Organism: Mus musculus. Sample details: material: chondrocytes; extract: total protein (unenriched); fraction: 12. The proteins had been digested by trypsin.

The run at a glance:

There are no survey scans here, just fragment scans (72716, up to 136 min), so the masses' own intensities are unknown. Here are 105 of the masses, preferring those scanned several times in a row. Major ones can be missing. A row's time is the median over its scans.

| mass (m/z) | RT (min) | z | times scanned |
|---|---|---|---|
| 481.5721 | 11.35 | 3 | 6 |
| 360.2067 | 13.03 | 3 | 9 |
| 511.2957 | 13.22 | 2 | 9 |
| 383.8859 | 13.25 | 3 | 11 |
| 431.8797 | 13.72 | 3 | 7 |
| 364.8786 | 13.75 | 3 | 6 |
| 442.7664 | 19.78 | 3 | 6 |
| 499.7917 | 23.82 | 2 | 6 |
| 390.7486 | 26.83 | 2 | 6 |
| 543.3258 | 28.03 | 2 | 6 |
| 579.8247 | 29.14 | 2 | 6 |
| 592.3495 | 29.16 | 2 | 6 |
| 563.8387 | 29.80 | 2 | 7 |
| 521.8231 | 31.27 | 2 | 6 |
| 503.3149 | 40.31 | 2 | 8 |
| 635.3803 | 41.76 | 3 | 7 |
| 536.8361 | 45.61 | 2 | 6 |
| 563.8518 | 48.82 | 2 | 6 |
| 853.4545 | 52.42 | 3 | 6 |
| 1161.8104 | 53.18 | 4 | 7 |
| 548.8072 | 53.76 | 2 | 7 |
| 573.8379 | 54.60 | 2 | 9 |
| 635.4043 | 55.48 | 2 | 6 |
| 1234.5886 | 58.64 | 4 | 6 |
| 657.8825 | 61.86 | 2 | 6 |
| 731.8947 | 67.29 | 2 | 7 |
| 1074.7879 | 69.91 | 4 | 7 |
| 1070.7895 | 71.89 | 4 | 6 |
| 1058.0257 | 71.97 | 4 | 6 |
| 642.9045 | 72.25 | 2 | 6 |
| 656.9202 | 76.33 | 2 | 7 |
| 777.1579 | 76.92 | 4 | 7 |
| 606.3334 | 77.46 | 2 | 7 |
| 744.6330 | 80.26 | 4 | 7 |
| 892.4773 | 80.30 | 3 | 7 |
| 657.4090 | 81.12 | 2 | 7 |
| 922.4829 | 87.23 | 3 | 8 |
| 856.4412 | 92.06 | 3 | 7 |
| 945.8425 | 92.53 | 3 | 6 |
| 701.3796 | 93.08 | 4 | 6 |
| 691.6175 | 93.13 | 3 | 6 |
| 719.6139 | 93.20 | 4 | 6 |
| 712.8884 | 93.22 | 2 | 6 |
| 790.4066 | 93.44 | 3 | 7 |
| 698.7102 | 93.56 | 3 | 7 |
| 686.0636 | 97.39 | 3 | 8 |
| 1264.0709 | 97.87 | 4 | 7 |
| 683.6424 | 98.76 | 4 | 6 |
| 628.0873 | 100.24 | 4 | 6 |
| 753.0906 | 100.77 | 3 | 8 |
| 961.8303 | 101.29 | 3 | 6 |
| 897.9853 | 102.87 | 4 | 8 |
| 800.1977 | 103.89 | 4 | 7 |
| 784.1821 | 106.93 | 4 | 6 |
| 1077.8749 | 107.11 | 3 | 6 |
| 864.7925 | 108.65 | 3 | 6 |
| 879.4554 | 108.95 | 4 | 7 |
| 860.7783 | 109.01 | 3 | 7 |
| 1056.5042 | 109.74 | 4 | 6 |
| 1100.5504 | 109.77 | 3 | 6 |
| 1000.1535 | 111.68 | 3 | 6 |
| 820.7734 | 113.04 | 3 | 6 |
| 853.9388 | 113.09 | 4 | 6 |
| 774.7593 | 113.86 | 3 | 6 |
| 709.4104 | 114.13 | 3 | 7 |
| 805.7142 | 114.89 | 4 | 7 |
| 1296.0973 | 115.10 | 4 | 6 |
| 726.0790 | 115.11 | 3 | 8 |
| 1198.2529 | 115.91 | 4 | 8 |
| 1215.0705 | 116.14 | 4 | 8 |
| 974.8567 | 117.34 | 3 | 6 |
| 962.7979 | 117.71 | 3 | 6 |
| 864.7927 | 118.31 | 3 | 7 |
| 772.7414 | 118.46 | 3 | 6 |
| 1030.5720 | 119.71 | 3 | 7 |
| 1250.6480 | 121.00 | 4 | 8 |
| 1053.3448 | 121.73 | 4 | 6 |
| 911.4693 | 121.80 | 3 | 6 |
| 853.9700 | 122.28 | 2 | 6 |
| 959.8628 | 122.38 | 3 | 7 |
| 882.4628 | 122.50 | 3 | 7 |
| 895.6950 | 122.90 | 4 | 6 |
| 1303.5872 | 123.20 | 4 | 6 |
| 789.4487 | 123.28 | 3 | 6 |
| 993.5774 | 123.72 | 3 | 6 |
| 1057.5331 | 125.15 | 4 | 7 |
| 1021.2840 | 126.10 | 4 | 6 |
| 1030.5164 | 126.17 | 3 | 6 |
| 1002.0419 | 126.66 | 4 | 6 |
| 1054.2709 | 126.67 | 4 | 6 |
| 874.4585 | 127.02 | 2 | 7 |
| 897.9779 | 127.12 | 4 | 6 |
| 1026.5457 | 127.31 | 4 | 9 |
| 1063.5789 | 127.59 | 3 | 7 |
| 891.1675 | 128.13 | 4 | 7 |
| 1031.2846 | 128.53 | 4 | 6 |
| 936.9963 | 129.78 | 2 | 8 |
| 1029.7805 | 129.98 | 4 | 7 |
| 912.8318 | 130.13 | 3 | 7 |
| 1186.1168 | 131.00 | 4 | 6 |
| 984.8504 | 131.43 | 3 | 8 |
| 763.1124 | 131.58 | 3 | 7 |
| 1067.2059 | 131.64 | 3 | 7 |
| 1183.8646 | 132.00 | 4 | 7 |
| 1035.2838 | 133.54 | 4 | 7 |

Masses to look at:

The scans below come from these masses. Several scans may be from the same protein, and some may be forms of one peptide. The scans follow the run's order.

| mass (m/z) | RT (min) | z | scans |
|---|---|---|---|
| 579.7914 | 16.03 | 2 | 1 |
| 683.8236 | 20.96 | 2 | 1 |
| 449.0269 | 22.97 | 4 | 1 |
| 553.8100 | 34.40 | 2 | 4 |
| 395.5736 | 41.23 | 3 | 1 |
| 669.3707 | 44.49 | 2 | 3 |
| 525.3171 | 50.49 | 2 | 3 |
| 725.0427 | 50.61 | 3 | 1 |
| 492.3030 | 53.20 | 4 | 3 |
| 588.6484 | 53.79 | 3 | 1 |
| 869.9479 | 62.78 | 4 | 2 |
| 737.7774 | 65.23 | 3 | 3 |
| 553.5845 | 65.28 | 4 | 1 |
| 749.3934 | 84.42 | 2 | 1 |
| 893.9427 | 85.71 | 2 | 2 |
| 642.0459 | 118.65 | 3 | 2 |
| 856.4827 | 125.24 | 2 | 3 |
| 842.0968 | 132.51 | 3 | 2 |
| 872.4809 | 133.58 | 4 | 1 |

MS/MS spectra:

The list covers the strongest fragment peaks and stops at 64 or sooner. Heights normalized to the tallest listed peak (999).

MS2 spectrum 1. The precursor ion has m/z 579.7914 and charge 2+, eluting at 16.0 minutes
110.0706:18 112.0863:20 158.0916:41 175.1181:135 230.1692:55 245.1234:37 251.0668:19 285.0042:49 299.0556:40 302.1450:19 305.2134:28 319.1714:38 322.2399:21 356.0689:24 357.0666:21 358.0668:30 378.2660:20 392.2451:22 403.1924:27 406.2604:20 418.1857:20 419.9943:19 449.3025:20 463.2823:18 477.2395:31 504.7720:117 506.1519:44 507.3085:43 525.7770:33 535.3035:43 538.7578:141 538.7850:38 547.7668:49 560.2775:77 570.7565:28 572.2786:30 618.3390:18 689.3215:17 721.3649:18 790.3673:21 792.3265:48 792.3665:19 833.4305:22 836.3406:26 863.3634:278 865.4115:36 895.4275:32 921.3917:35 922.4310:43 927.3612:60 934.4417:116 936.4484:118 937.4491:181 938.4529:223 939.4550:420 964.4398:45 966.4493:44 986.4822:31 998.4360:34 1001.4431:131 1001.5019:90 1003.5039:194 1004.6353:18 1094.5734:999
Annotated peaks:
imm. R-NH3 112.0863
y1-NH3 158.0916
y1 175.1181
y2-NH3 245.1234
y3-NH3 302.1450
whole tag 305.2134
y3 319.1714
a1 378.2660
y4-NH3 403.1924
b1 406.2604
y5 477.2395
a2 507.3085
b2 535.3035
y6-CH4SO 560.2775
b3-CH4SO 618.3390
y7-CH4SO 689.3215
b6-CH4SO 833.4305
b7-H2O 966.4493
Match: (tmtpro)-TEM(ox)GTGSR, 90%

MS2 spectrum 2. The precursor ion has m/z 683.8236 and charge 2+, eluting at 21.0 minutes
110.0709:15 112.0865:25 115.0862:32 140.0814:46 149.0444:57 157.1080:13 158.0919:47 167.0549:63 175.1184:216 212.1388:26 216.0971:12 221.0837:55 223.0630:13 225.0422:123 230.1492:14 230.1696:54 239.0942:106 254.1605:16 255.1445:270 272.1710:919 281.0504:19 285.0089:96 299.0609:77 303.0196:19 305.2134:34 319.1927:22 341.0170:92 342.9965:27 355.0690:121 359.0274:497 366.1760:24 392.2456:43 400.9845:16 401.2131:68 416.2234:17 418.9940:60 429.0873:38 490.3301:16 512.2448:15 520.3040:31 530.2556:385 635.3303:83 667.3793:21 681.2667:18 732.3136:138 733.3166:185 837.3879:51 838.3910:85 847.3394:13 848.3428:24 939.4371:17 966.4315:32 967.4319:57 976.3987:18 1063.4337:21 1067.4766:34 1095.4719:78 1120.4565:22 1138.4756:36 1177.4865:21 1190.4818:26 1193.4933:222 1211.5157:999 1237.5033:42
Annotated peaks:
imm. R-NH3 112.0865
y1-H2O 157.1080
y1-NH3 158.0919
y1 175.1184
y2-H2O 254.1605
y2-NH3 255.1445
y2 272.1710
whole tag 305.2134
b1 392.2456
y3 401.2131
y4-H2O 512.2448
b2 520.3040
y4 530.2556
b3 635.3303
y6 732.3136
b5 837.3879
y7 847.3394
b6 966.4315
a7 1067.4766
b7 1095.4719
Match: (tmtpro)-SQDSDEEPR, 99%

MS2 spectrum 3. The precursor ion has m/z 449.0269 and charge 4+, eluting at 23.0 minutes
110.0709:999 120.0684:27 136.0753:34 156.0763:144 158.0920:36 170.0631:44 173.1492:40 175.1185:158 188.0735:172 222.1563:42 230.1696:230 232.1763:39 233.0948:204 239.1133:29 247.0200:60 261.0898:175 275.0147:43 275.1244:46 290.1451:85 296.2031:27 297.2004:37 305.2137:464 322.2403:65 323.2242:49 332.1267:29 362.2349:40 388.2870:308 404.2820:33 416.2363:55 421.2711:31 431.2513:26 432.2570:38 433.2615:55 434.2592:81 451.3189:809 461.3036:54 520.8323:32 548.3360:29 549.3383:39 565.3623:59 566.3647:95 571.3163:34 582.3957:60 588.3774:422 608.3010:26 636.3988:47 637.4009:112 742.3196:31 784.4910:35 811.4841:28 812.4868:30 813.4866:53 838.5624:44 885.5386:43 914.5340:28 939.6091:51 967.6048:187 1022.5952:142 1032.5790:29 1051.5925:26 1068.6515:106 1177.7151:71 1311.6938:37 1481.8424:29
Annotated peaks:
imm. H 110.0709
whole tag 305.2137
y1 451.3189
y2 588.3774
b2 838.5624
a3 939.6091
b3 967.6048
b4 1068.6515
Match: (tmtpro)-K(tmtpro)TETHHK(tmtpro), 99%

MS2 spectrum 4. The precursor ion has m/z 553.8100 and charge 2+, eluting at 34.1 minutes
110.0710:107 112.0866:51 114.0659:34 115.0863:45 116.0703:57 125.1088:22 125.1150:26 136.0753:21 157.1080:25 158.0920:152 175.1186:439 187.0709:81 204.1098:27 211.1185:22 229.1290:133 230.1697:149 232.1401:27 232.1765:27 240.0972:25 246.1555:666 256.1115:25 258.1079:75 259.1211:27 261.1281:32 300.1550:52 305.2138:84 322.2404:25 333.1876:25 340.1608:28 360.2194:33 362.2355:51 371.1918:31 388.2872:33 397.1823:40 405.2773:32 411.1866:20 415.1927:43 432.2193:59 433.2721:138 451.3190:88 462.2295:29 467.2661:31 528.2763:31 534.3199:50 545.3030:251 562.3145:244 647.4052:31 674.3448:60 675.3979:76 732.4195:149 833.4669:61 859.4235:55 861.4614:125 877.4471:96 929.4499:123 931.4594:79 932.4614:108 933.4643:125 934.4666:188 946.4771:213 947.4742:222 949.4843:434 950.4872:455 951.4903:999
Annotated peaks:
imm. R-NH3 112.0866
y1-H2O 157.1080
y1-NH3 158.0920
y1 175.1186
y2-NH3 229.1290
GEA-H2O internal 240.0972
y2 246.1555
GEA internal 258.1079
ELG internal 300.1550
whole tag 305.2138
LGEA internal 371.1918
a1 405.2773
y4-NH3 415.1927
y4 432.2193
b1 433.2721
y5-NH3 528.2763
a2 534.3199
y5 545.3030
b2 562.3145
a3 647.4052
y6 674.3448
b3 675.3979
b4 732.4195
a5 833.4669
b5 861.4614
Match: (tmtpro)-QELGEAR, 99%

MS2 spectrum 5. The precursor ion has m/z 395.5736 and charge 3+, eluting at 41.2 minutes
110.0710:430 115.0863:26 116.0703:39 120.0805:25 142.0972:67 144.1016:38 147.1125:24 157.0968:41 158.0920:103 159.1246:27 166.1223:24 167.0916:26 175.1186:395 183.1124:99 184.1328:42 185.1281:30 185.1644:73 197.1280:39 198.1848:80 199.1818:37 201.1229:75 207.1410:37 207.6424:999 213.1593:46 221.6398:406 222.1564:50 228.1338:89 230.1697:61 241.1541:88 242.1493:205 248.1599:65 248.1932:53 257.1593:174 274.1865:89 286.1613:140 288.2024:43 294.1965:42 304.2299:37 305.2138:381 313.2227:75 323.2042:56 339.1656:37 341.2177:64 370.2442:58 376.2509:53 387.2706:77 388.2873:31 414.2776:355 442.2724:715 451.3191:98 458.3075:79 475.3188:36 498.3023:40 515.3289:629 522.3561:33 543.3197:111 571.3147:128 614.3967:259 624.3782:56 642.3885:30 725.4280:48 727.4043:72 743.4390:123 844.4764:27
Annotated peaks:
imm. H 110.0710
VG internal 157.0968
y1-NH3 158.0920
y1 175.1186
AL internal 185.1281
LV-CO internal 185.1644
LV internal 213.1593
b1²⁺ 221.6398
VGA internal 228.1338
GAL internal 242.1493
y2-NH3 257.1593
y2 274.1865
b2²⁺ 286.1613
whole tag 305.2138
VGAL internal 341.2177
y3-NH3 370.2442
y3 387.2706
a1 414.2776
b1 442.2724
y4 458.3075
y5-NH3 498.3023
y5 515.3289
a2 543.3197
b2 571.3147
y6 614.3967
a3 642.3885
y7-H2O 725.4280
b4 727.4043
y7 743.4390
Match: (tmtpro)-HEVGALVR, 99%

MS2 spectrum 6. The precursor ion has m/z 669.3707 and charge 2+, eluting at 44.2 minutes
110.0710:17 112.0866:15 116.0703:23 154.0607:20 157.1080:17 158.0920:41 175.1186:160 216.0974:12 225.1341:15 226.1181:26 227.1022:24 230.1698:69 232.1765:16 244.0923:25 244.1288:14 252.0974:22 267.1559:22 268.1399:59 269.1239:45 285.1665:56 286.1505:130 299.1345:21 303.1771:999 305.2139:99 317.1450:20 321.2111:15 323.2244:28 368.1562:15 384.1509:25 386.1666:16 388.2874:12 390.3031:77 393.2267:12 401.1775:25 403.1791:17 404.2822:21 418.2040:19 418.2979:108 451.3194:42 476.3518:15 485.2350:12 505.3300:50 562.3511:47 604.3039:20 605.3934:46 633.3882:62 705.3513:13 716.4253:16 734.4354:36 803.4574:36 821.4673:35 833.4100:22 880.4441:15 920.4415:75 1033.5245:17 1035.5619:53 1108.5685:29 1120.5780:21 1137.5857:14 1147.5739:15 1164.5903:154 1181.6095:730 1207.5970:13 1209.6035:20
Annotated peaks:
imm. R-NH3 112.0866
y1-H2O 157.1080
y1-NH3 158.0920
y1 175.1186
SGA internal 216.0974
DQ internal 244.0923
y2-H2O 285.1665
y2-NH3 286.1505
y2 303.1771
whole tag 305.2139
SGAT internal 317.1450
a1 390.3031
y3-NH3 401.1775
TSVD internal 403.1791
y3 418.2040
b1 418.2979
b2 505.3300
b3 562.3511
y5 604.3039
a4 605.3934
b4 633.3882
y6 705.3513
b5-H2O 716.4253
b5 734.4354
b6-H2O 803.4574
b6 821.4673
y8 833.4100
y9 920.4415
b8 1035.5619
Match: (tmtpro)-ISGATSVDQR, 99%

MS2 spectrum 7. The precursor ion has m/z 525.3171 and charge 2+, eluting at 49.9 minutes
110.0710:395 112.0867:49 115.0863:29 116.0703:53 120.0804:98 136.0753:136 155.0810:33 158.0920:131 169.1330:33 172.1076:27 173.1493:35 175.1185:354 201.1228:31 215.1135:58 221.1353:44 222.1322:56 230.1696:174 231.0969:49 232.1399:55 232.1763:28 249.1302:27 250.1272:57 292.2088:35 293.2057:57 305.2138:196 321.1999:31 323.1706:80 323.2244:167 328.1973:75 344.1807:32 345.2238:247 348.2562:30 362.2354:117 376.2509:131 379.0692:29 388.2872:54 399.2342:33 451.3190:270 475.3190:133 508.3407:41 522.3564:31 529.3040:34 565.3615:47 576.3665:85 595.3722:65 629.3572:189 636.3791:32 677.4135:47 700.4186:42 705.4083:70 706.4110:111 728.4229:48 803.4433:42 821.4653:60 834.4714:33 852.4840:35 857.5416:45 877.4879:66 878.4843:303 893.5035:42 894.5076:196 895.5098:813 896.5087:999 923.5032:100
Annotated peaks:
imm. R-NH3 112.0867
y1-NH3 158.0920
y1 175.1185
y2-NH3 215.1135
y2 232.1399
whole tag 305.2138
y3-NH3 328.1973
y3 345.2238
a1 348.2562
b1 376.2509
b2 475.3190
b3 576.3665
a4 677.4135
b4 705.4083
Match: (tmtpro)-AVTELGR, 98%

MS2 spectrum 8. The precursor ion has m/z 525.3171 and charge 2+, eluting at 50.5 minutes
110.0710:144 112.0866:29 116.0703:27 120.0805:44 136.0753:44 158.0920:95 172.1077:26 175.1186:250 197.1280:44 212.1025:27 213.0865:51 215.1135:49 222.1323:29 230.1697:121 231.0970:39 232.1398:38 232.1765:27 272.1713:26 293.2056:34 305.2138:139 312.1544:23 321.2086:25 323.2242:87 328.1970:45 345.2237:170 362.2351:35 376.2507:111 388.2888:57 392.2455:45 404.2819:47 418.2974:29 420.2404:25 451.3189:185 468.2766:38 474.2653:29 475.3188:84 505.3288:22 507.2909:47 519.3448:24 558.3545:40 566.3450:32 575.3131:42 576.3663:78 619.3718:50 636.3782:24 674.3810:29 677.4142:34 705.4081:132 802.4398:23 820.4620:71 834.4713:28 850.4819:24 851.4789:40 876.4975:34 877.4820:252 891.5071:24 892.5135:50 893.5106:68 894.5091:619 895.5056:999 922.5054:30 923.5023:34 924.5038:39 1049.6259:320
Same precursor as scan 7. The peaks in common include scan 7's b1, b2, b3, b4, y1, y2 and y3.
Annotated peaks:
imm. R-NH3 112.0866
y1-NH3 158.0920
y1 175.1186
y2-NH3 215.1135
y2 232.1398
whole tag 305.2138
y3-NH3 328.1970
y3 345.2237
b1 376.2507
y4 474.2653
b2 475.3188
b3-H2O 558.3545
y5 575.3131
b3 576.3663
y6 674.3810
a4 677.4142
b4 705.4081
precursor 1049.6259
Match: (tmtpro)-AVTELGR, 99%

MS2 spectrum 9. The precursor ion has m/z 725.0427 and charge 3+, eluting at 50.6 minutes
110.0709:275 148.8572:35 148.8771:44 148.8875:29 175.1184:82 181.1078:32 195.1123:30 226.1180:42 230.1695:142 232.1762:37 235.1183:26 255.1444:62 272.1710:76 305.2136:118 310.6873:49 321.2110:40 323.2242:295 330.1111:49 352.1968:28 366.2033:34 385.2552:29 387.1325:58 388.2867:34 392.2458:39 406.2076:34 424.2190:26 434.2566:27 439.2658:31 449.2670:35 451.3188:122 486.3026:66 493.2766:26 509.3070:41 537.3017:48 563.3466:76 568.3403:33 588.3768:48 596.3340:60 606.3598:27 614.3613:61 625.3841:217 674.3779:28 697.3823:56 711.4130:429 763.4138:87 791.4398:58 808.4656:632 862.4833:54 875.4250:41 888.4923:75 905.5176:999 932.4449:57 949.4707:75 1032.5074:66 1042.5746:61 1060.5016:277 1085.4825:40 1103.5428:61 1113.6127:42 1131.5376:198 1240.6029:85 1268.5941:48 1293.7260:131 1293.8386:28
Annotated peaks:
imm. H 110.0709
y1 175.1184
PP internal 195.1123
PQ internal 226.1180
HP internal 235.1183
y2-NH3 255.1444
y2 272.1710
whole tag 305.2136
y3 385.2552
PPQT internal 424.2190
y4 486.3026
PPQTL internal 537.3017
y5 614.3613
y6 711.4130
y7-NH3 791.4398
y7 808.4656
b6-NH3 875.4250
y8-NH3 888.4923
y8 905.5176
b7-NH3 932.4449
b7 949.4707
a8 1032.5074
y9 1042.5746
b8 1060.5016
a9 1103.5428
y10 1113.6127
b9 1131.5376
a10 1240.6029
b10 1268.5941
Match: (tmtpro)-QSMGPSGQ(-nh3)AHPPPQTLPR, 60%; (tmtpro)-Q(-nh3)SMGPSGQAHPPPQTLPR, 10%; another sequence or form, 30%

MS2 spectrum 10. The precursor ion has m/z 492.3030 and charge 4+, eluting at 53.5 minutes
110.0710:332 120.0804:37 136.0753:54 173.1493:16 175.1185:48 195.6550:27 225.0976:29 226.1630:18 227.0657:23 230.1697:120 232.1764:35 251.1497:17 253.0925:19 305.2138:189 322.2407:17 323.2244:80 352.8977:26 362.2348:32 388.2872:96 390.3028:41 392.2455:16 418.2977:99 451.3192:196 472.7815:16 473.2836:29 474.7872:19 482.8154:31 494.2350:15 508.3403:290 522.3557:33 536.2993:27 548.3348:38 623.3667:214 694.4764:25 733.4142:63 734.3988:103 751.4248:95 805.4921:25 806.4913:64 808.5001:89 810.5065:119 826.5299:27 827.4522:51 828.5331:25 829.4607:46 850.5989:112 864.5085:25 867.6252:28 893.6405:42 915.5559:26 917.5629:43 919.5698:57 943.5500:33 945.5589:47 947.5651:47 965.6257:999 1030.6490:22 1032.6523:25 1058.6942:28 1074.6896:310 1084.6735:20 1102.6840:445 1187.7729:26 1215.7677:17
Annotated peaks:
imm. H 110.0710
DH-CO internal 225.0976
y1²⁺ 226.1630
y6⁴⁺ 251.1497
DH internal 253.0925
whole tag 305.2138
a1 390.3028
b1 418.2977
y1 451.3192
DHLQ internal 494.2350
y2 508.3403
K(tmtpro)D internal 548.3348
y3 623.3667
y4-H2O 733.4142
y4-NH3 734.3988
y4 751.4248
b2 850.5989
y5 864.5085
b3 965.6257
a4 1074.6896
b4-H2O 1084.6735
b4 1102.6840
a5 1187.7729
b5 1215.7677
Match: (tmtpro)-IK(tmtpro)DHLQN(deam)GK(tmtpro), 99%

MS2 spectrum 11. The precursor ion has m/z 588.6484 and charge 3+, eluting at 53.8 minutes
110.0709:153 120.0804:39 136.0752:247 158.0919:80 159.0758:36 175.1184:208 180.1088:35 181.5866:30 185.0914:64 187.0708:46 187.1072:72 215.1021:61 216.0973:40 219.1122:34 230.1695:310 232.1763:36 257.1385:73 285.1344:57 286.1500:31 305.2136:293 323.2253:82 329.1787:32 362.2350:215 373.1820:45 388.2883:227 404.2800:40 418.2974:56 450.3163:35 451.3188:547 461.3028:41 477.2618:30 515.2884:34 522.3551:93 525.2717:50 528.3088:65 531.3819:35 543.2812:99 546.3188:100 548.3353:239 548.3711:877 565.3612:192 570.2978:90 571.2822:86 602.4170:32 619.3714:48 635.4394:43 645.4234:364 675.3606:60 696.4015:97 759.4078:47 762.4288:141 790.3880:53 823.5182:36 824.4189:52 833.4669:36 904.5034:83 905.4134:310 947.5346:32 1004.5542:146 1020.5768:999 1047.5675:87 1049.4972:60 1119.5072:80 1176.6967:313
Annotated peaks:
whole tag 305.2136
b1 362.2350
y1 451.3188
b3-H2O 528.3088
b3 546.3188
y2 548.3711
y3 645.4234
b4 675.3606
b5 790.3880
b6 905.4134
b8 1119.5072
Match: (tmtpro)-GPSEDDVDPPK(tmtpro), 99%

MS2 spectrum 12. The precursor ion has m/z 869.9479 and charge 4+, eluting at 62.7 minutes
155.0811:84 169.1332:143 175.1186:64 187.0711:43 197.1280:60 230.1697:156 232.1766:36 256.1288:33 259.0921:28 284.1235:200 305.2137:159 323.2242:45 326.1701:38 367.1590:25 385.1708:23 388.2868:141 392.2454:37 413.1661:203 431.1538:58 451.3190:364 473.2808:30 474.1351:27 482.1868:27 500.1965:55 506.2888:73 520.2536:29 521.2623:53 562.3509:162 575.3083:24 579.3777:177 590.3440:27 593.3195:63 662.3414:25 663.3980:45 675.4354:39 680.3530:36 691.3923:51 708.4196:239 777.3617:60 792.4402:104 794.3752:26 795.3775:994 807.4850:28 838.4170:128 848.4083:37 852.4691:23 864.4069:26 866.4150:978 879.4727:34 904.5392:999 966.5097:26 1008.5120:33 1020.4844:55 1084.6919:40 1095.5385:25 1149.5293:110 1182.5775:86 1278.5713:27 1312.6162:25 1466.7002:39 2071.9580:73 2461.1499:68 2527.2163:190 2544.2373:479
Annotated peaks:
PG internal 155.0811
PV-CO internal 169.1332
DA internal 187.0711
PV internal 197.1280
EE internal 259.0921
DAP internal 284.1235
whole tag 305.2137
PVE internal 326.1701
b1 392.2454
PGEE internal 413.1661
y1 451.3190
PGEES internal 500.1965
b2 506.2888
y2-NH3 562.3509
b3-H2O 575.3083
y2 579.3777
b3 593.3195
b4-H2O 662.3414
TEK(tmtpro) internal 663.3980
K(tmtpro)EI internal 675.4354
b4 680.3530
y3-NH3 691.3923
y3 708.4196
b5-H2O 777.3617
ETEK(tmtpro) internal 792.4402
b5 795.3775
y4 807.4850
a6 838.4170
b6-H2O 848.4083
b6 866.4150
y5 904.5392
b8 1020.4844
b9 1149.5293
b10 1278.5713
Match: (tmtpro)-SNSSDAPGEESSSETEK(tmtpro)EIPVEQK(tmtpro), 99%

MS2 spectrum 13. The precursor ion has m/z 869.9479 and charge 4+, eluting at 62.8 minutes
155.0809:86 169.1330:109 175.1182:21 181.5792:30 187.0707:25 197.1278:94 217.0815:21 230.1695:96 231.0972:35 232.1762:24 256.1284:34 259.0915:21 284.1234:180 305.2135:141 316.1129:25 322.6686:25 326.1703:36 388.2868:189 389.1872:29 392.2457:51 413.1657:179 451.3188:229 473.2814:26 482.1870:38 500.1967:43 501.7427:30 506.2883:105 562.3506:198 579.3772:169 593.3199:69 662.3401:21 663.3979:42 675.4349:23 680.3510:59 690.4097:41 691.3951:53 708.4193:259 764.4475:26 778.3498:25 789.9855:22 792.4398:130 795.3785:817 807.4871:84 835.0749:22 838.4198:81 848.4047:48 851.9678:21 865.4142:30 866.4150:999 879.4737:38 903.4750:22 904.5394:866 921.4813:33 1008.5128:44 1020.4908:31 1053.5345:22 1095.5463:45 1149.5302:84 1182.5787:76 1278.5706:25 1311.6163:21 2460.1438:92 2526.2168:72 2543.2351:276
The same precursor as scan 12 and at about the same time. Shared peaks include that scan's b8, b9, b10, y1, y2, y3, y4 and y5.
Annotated peaks:
PG internal 155.0809
PV-CO internal 169.1330
DA internal 187.0707
PV internal 197.1278
ES internal 217.0815
ET internal 231.0972
EE internal 259.0915
DAP internal 284.1234
whole tag 305.2135
GEE internal 316.1129
PVE internal 326.1703
b1 392.2457
PGEE internal 413.1657
y1 451.3188
PGEES internal 500.1967
b2 506.2883
y2-NH3 562.3506
y2 579.3772
b3 593.3199
b4-H2O 662.3401
TEK(tmtpro) internal 663.3979
K(tmtpro)EI internal 675.4349
b4 680.3510
y3-H2O 690.4097
y3-NH3 691.3951
y3 708.4193
b5-NH3 778.3498
y8²⁺ 789.9855
ETEK(tmtpro) internal 792.4398
b5 795.3785
y4 807.4871
a6 838.4198
b6-H2O 848.4047
b6 866.4150
y5 904.5394
b8 1020.4908
b9 1149.5302
b10 1278.5706
b18 2460.1438
Match: (tmtpro)-SNSSDAPGEESSSETEK(tmtpro)EIPVEQK(tmtpro), 99%

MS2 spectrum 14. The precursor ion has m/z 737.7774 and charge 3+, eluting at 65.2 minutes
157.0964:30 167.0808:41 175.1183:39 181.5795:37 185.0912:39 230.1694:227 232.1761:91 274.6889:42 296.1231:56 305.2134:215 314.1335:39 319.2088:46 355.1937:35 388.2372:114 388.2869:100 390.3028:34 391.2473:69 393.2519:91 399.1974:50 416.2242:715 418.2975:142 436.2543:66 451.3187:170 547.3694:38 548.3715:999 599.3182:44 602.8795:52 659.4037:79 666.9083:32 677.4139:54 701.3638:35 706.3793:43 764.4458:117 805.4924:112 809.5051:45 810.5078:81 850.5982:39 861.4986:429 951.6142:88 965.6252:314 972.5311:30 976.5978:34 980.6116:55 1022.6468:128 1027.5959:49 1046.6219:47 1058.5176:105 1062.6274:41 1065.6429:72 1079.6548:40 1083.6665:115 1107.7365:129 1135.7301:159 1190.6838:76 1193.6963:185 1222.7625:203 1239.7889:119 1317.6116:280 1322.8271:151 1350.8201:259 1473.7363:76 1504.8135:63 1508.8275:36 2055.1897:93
Annotated peaks:
PS-CO internal 157.0964
PS-H2O internal 167.0808
PS internal 185.0912
y2²⁺ 274.6889
PSE-H2O internal 296.1231
whole tag 305.2134
PSE internal 314.1335
a1 390.3028
b1 418.2975
y1 451.3187
y2 548.3715
b6-H2O²⁺ 602.8795
y3-H2O 659.4037
b7-H2O²⁺ 666.9083
y3 677.4139
y4 764.4458
b2 850.5982
y5 861.4986
b3 965.6252
y6-NH3 972.5311
b4 1022.6468
a5 1107.7365
b5 1135.7301
b6 1222.7625
a7 1322.8271
b7 1350.8201
Match: (tmtpro)-LK(tmtpro)DGLSQPSEPK(tmtpro), 99%

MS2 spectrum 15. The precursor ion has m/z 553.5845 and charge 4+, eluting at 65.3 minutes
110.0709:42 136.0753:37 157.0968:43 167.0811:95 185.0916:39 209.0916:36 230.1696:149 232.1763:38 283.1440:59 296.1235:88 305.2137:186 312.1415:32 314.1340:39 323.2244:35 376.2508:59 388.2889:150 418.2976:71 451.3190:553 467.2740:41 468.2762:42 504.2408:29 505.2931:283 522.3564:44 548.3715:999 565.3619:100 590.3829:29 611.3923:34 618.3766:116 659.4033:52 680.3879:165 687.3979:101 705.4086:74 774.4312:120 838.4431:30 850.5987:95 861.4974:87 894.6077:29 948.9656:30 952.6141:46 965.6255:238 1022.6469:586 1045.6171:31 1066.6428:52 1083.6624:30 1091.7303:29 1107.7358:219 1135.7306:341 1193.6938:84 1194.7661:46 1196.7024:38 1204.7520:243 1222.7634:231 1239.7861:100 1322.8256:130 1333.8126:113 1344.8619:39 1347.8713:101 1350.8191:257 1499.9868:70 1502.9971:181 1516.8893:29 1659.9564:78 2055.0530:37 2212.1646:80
The same neutral mass as scan 14, in a different charge state and at about the same time. The peaks in common include scan 14's b3, b4, b5, b6, b7, y1, y2 and y5.
Annotated peaks:
PS-CO internal 157.0968
PS-H2O internal 167.0811
PS internal 185.0916
PSE-H2O internal 296.1235
whole tag 305.2137
PSE internal 314.1340
b1 418.2976
y1 451.3190
y2 548.3715
y3-H2O 659.4033
b2 850.5987
y5 861.4974
b3 965.6255
b4 1022.6469
a5 1107.7358
b5 1135.7306
a6 1194.7661
b6-H2O 1204.7520
b6 1222.7634
a7 1322.8256
b7 1350.8191
b9-H2O 1516.8893
Match: (tmtpro)-LK(tmtpro)DGLSQPSEPK(tmtpro), 99%

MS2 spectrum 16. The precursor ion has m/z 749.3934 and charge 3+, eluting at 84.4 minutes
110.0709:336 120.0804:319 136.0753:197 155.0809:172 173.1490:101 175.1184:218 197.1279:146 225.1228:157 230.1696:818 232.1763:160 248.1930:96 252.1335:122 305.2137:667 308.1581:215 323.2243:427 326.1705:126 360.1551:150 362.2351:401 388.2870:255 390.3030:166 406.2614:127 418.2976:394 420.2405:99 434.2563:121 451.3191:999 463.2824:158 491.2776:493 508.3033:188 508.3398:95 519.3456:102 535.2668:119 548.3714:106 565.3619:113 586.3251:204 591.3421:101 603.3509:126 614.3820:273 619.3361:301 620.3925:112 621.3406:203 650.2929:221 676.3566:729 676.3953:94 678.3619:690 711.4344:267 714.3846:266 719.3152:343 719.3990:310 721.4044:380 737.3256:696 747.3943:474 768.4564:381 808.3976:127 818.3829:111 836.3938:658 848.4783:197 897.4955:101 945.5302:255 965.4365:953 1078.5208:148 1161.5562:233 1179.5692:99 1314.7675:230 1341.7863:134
Annotated peaks:
imm. Y 136.0753
whole tag 305.2137
b1 420.2405
y1 451.3191
b2 535.2668
y2 614.3820
b3 650.2929
y3 711.4344
b4-H2O 719.3152
b4 737.3256
y4 768.4564
a5 808.3976
b5-H2O 818.3829
b5 836.3938
y5 897.4955
b6 965.4365
b7 1078.5208
b8-H2O 1161.5562
b8 1179.5692
Match: (tmtpro)-DDN(deam)SVELTVAEGPYK(tmtpro), 99%

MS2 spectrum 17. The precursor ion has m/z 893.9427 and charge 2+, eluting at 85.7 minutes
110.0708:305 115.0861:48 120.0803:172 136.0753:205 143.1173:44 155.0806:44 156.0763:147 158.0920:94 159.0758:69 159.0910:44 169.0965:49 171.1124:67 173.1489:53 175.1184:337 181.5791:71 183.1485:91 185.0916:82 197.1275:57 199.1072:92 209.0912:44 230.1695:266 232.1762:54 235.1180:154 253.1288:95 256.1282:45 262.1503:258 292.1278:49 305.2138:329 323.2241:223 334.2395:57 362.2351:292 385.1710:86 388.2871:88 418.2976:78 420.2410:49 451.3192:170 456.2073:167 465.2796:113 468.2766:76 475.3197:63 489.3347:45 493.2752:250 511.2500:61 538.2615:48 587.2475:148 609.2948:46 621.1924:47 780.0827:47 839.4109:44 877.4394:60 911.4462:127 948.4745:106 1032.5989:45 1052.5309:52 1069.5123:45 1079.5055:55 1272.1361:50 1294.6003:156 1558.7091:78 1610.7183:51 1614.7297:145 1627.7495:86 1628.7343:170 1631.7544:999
Annotated peaks:
imm. F 120.0803
y1-NH3 158.0920
y1 175.1184
PTG internal 256.1282
y2 262.1503
whole tag 305.2138
a1 334.2395
b1 362.2351
PTGE internal 385.1710
PTGEA internal 456.2073
a2 465.2796
b2 493.2752
y4 538.2615
PTGEAM internal 587.2475
y5 609.2948
y7 839.4109
b6 877.4394
b7 948.4745
y12 1294.6003
Match: (tmtpro)-GMPTGEAMVAFESR, 99%

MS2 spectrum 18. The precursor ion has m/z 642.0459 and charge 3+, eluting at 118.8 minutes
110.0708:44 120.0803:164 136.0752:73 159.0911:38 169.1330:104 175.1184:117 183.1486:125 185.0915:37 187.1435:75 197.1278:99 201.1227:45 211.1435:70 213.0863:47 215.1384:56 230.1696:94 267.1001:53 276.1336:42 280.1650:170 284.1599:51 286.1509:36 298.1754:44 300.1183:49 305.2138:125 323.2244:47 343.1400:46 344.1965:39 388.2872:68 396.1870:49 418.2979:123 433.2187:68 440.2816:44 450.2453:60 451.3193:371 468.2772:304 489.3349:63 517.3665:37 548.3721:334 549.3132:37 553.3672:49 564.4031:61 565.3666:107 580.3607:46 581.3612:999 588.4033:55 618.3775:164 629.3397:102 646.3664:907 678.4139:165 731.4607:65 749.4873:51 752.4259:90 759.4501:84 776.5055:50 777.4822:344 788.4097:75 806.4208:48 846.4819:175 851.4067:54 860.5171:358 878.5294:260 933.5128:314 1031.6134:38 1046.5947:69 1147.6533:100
Annotated peaks:
imm. F 120.0803
imm. Y 136.0752
PV-CO internal 169.1330
y1 175.1184
LP-CO internal 183.1486
TL-CO internal 187.1435
PV internal 197.1278
VT internal 201.1227
LP internal 211.1435
TL internal 215.1384
FQ internal 276.1336
PVT-H2O internal 280.1650
y2-NH3 286.1509
PVT internal 298.1754
whole tag 305.2138
PVF internal 344.1965
y3-NH3 433.2187
a1 440.2816
y3 450.2453
b1 468.2772
y4 549.3132
a2 553.3672
b2 581.3612
y5-NH3 629.3397
y5 646.3664
b3 678.4139
a4 749.4873
y6 759.4501
b4 777.4822
y7 846.4819
b5-H2O 860.5171
b5 878.5294
y8 933.5128
y9 1046.5947
y10 1147.6533
Match: (tmtpro)-YLPVTLSSIPVFQR, 99%

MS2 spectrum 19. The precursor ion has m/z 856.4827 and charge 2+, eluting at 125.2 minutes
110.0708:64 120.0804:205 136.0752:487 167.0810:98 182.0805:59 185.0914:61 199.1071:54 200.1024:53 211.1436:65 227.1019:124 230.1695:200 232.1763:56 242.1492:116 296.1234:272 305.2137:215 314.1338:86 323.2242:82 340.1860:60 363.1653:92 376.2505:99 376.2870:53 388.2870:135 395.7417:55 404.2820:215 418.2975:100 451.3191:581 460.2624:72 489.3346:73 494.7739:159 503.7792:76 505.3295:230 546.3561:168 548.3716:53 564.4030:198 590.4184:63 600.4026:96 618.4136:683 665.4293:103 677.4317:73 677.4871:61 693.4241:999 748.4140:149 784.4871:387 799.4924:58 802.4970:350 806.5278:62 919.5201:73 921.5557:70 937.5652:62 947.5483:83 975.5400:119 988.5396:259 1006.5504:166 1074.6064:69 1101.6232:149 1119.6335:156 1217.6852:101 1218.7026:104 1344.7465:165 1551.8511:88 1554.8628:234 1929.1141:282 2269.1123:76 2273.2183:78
Annotated peaks:
imm. F 120.0804
imm. Y 136.0752
y1 182.0805
PES-H2O internal 296.1234
whole tag 305.2137
PES internal 314.1338
y3-H2O 363.1653
b1 376.2505
b2 489.3346
b3 546.3561
a4 665.4293
b4 693.4241
b6 919.5201
b7-H2O 988.5396
b7 1006.5504
b8-H2O 1101.6232
b8 1119.6335
b9 1218.7026
Match: (tmtpro)-ALGFPESLVIQAY, 99%

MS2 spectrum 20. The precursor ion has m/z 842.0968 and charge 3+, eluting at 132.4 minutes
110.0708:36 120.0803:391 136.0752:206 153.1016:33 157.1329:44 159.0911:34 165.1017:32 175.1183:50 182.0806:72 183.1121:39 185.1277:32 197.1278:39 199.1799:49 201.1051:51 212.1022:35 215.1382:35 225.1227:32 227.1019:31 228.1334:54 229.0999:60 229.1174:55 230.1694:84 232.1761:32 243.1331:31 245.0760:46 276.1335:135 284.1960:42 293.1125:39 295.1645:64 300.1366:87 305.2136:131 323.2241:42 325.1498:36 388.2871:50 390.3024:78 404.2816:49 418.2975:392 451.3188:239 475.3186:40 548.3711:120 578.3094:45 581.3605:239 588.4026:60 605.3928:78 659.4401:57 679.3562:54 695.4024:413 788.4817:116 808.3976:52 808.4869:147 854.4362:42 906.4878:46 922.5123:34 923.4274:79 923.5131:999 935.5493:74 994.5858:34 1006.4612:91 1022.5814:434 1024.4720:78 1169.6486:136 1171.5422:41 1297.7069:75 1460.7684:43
Annotated peaks:
imm. F 120.0803
imm. Y 136.0752
AL-CO internal 157.1329
y1 182.0806
AL internal 185.1277
PM-CO internal 201.1051
NP internal 212.1022
EL-CO internal 215.1382
EL-H2O internal 225.1227
NL internal 228.1334
PM internal 229.0999
LD internal 229.1174
EL internal 243.1331
FQ internal 276.1335
YE internal 293.1125
y2 295.1645
PMA internal 300.1366
whole tag 305.2136
a1 390.3024
b1 418.2975
b2 581.3605
b3 695.4024
b4 808.4869
b5-NH3 906.4878
b5 923.5131
a6 994.5858
b6 1022.5814
b7 1169.6486
b8 1297.7069
b9 1460.7684
Match: (tmtpro)-LYNLDVFQYELNNPMALY, 99%

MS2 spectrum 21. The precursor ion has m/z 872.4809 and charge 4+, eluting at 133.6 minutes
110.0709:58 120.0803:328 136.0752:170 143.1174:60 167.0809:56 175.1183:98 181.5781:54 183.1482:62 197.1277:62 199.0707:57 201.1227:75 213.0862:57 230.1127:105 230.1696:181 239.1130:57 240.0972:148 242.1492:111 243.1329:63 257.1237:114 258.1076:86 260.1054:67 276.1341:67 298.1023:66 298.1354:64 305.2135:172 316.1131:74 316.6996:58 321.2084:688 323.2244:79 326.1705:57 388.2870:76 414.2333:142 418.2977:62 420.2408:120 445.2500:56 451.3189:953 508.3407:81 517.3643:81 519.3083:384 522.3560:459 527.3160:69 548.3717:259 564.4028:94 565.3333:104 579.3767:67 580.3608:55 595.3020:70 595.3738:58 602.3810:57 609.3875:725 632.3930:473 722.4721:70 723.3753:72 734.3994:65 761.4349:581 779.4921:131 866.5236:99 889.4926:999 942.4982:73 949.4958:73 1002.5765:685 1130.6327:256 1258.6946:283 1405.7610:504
Annotated peaks:
imm. F 120.0803
IS internal 201.1227
TQ internal 230.1127
EQ-H2O internal 240.0972
QI internal 242.1492
LE internal 243.1329
QQ internal 257.1237
EQ internal 258.1076
MQ internal 260.1054
QF internal 276.1341
whole tag 305.2135
LATQ internal 414.2333
b1 420.2408
y1 451.3189
b2 519.3083
y2 522.3560
y3 609.3875
b3 632.3930
y4 722.4721
b4 761.4349
y5 779.4921
y6 866.5236
b5 889.4926
b6 1002.5765
b7 1130.6327
b8 1258.6946
b9 1405.7610
Match: (tmtpro)-DVLEQIQQFLATQLIMQTSESGISAK(tmtpro), 99%

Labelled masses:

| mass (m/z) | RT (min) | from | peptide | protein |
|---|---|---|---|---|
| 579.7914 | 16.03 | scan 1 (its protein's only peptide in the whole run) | (tmtpro)-TEM(ox)GTGSR | Cic (rests on one peptide) |
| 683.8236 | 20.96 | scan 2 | (tmtpro)-SQDSDEEPR | Brd8 |
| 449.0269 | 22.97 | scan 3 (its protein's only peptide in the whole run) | (tmtpro)-K(tmtpro)TETHHK(tmtpro) | H2ac15 (rests on one peptide) |
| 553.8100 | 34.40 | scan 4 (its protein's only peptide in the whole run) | (tmtpro)-QELGEAR | Pfdn6 (rests on one peptide) |
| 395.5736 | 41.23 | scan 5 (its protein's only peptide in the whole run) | (tmtpro)-HEVGALVR | Imp4 (rests on one peptide) |
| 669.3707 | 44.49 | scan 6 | (tmtpro)-ISGATSVDQR | Ddx21 |
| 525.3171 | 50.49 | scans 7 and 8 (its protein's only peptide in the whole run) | (tmtpro)-AVTELGR | H2-Ab1 (or a close relative) (rests on one peptide) |
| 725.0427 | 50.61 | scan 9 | (tmtpro)-QSMGPSGQ(-nh3)AHPPPQTLPR (uncertain) | Rbm12, if the peptide is right |
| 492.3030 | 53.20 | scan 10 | (tmtpro)-IK(tmtpro)DHLQN(deam)GK(tmtpro) | Ddx21 |
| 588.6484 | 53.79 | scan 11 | (tmtpro)-GPSEDDVDPPK(tmtpro) | Ddx21 |
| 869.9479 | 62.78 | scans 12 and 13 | (tmtpro)-SNSSDAPGEESSSETEK(tmtpro)EIPVEQK(tmtpro) | Ddx21 |
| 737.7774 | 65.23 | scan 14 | (tmtpro)-LK(tmtpro)DGLSQPSEPK(tmtpro) | Ddx21 |
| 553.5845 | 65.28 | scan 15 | (tmtpro)-LK(tmtpro)DGLSQPSEPK(tmtpro) | Ddx21 |
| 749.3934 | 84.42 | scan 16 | (tmtpro)-DDN(deam)SVELTVAEGPYK(tmtpro) | Ganab |
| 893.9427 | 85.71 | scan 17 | (tmtpro)-GMPTGEAMVAFESR | Rbm12 |
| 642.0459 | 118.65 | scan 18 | (tmtpro)-YLPVTLSSIPVFQR | Ganab |
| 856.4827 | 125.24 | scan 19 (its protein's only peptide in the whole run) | (tmtpro)-ALGFPESLVIQAY | Rad23a (rests on one peptide) |
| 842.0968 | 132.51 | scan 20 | (tmtpro)-LYNLDVFQYELNNPMALY | Ganab |
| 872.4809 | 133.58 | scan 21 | (tmtpro)-DVLEQIQQFLATQLIMQTSESGISAK(tmtpro) | Brd8 |

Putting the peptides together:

- Scans 2 and 21: 2 peptides of Bromodomain-containing protein 8 (Brd8, Q8R3B7). These scans cover residues 614-622 and 876-901 of its 951 residues.
- Scans 6, 10, 11, 12, 13, 14 and 15: 5 peptides of Nucleolar RNA helicase 2 (Ddx21, Q9JIK5). These scans cover residues 62-72, 221-256, 391-399 and 690-699 of its 851 residues.
- Scans 16, 18 and 20: 3 peptides of Neutral alpha-glucosidase AB (Ganab, Q8BHN3). These scans cover residues 134-148, 279-296 and 792-805 of its 944 residues.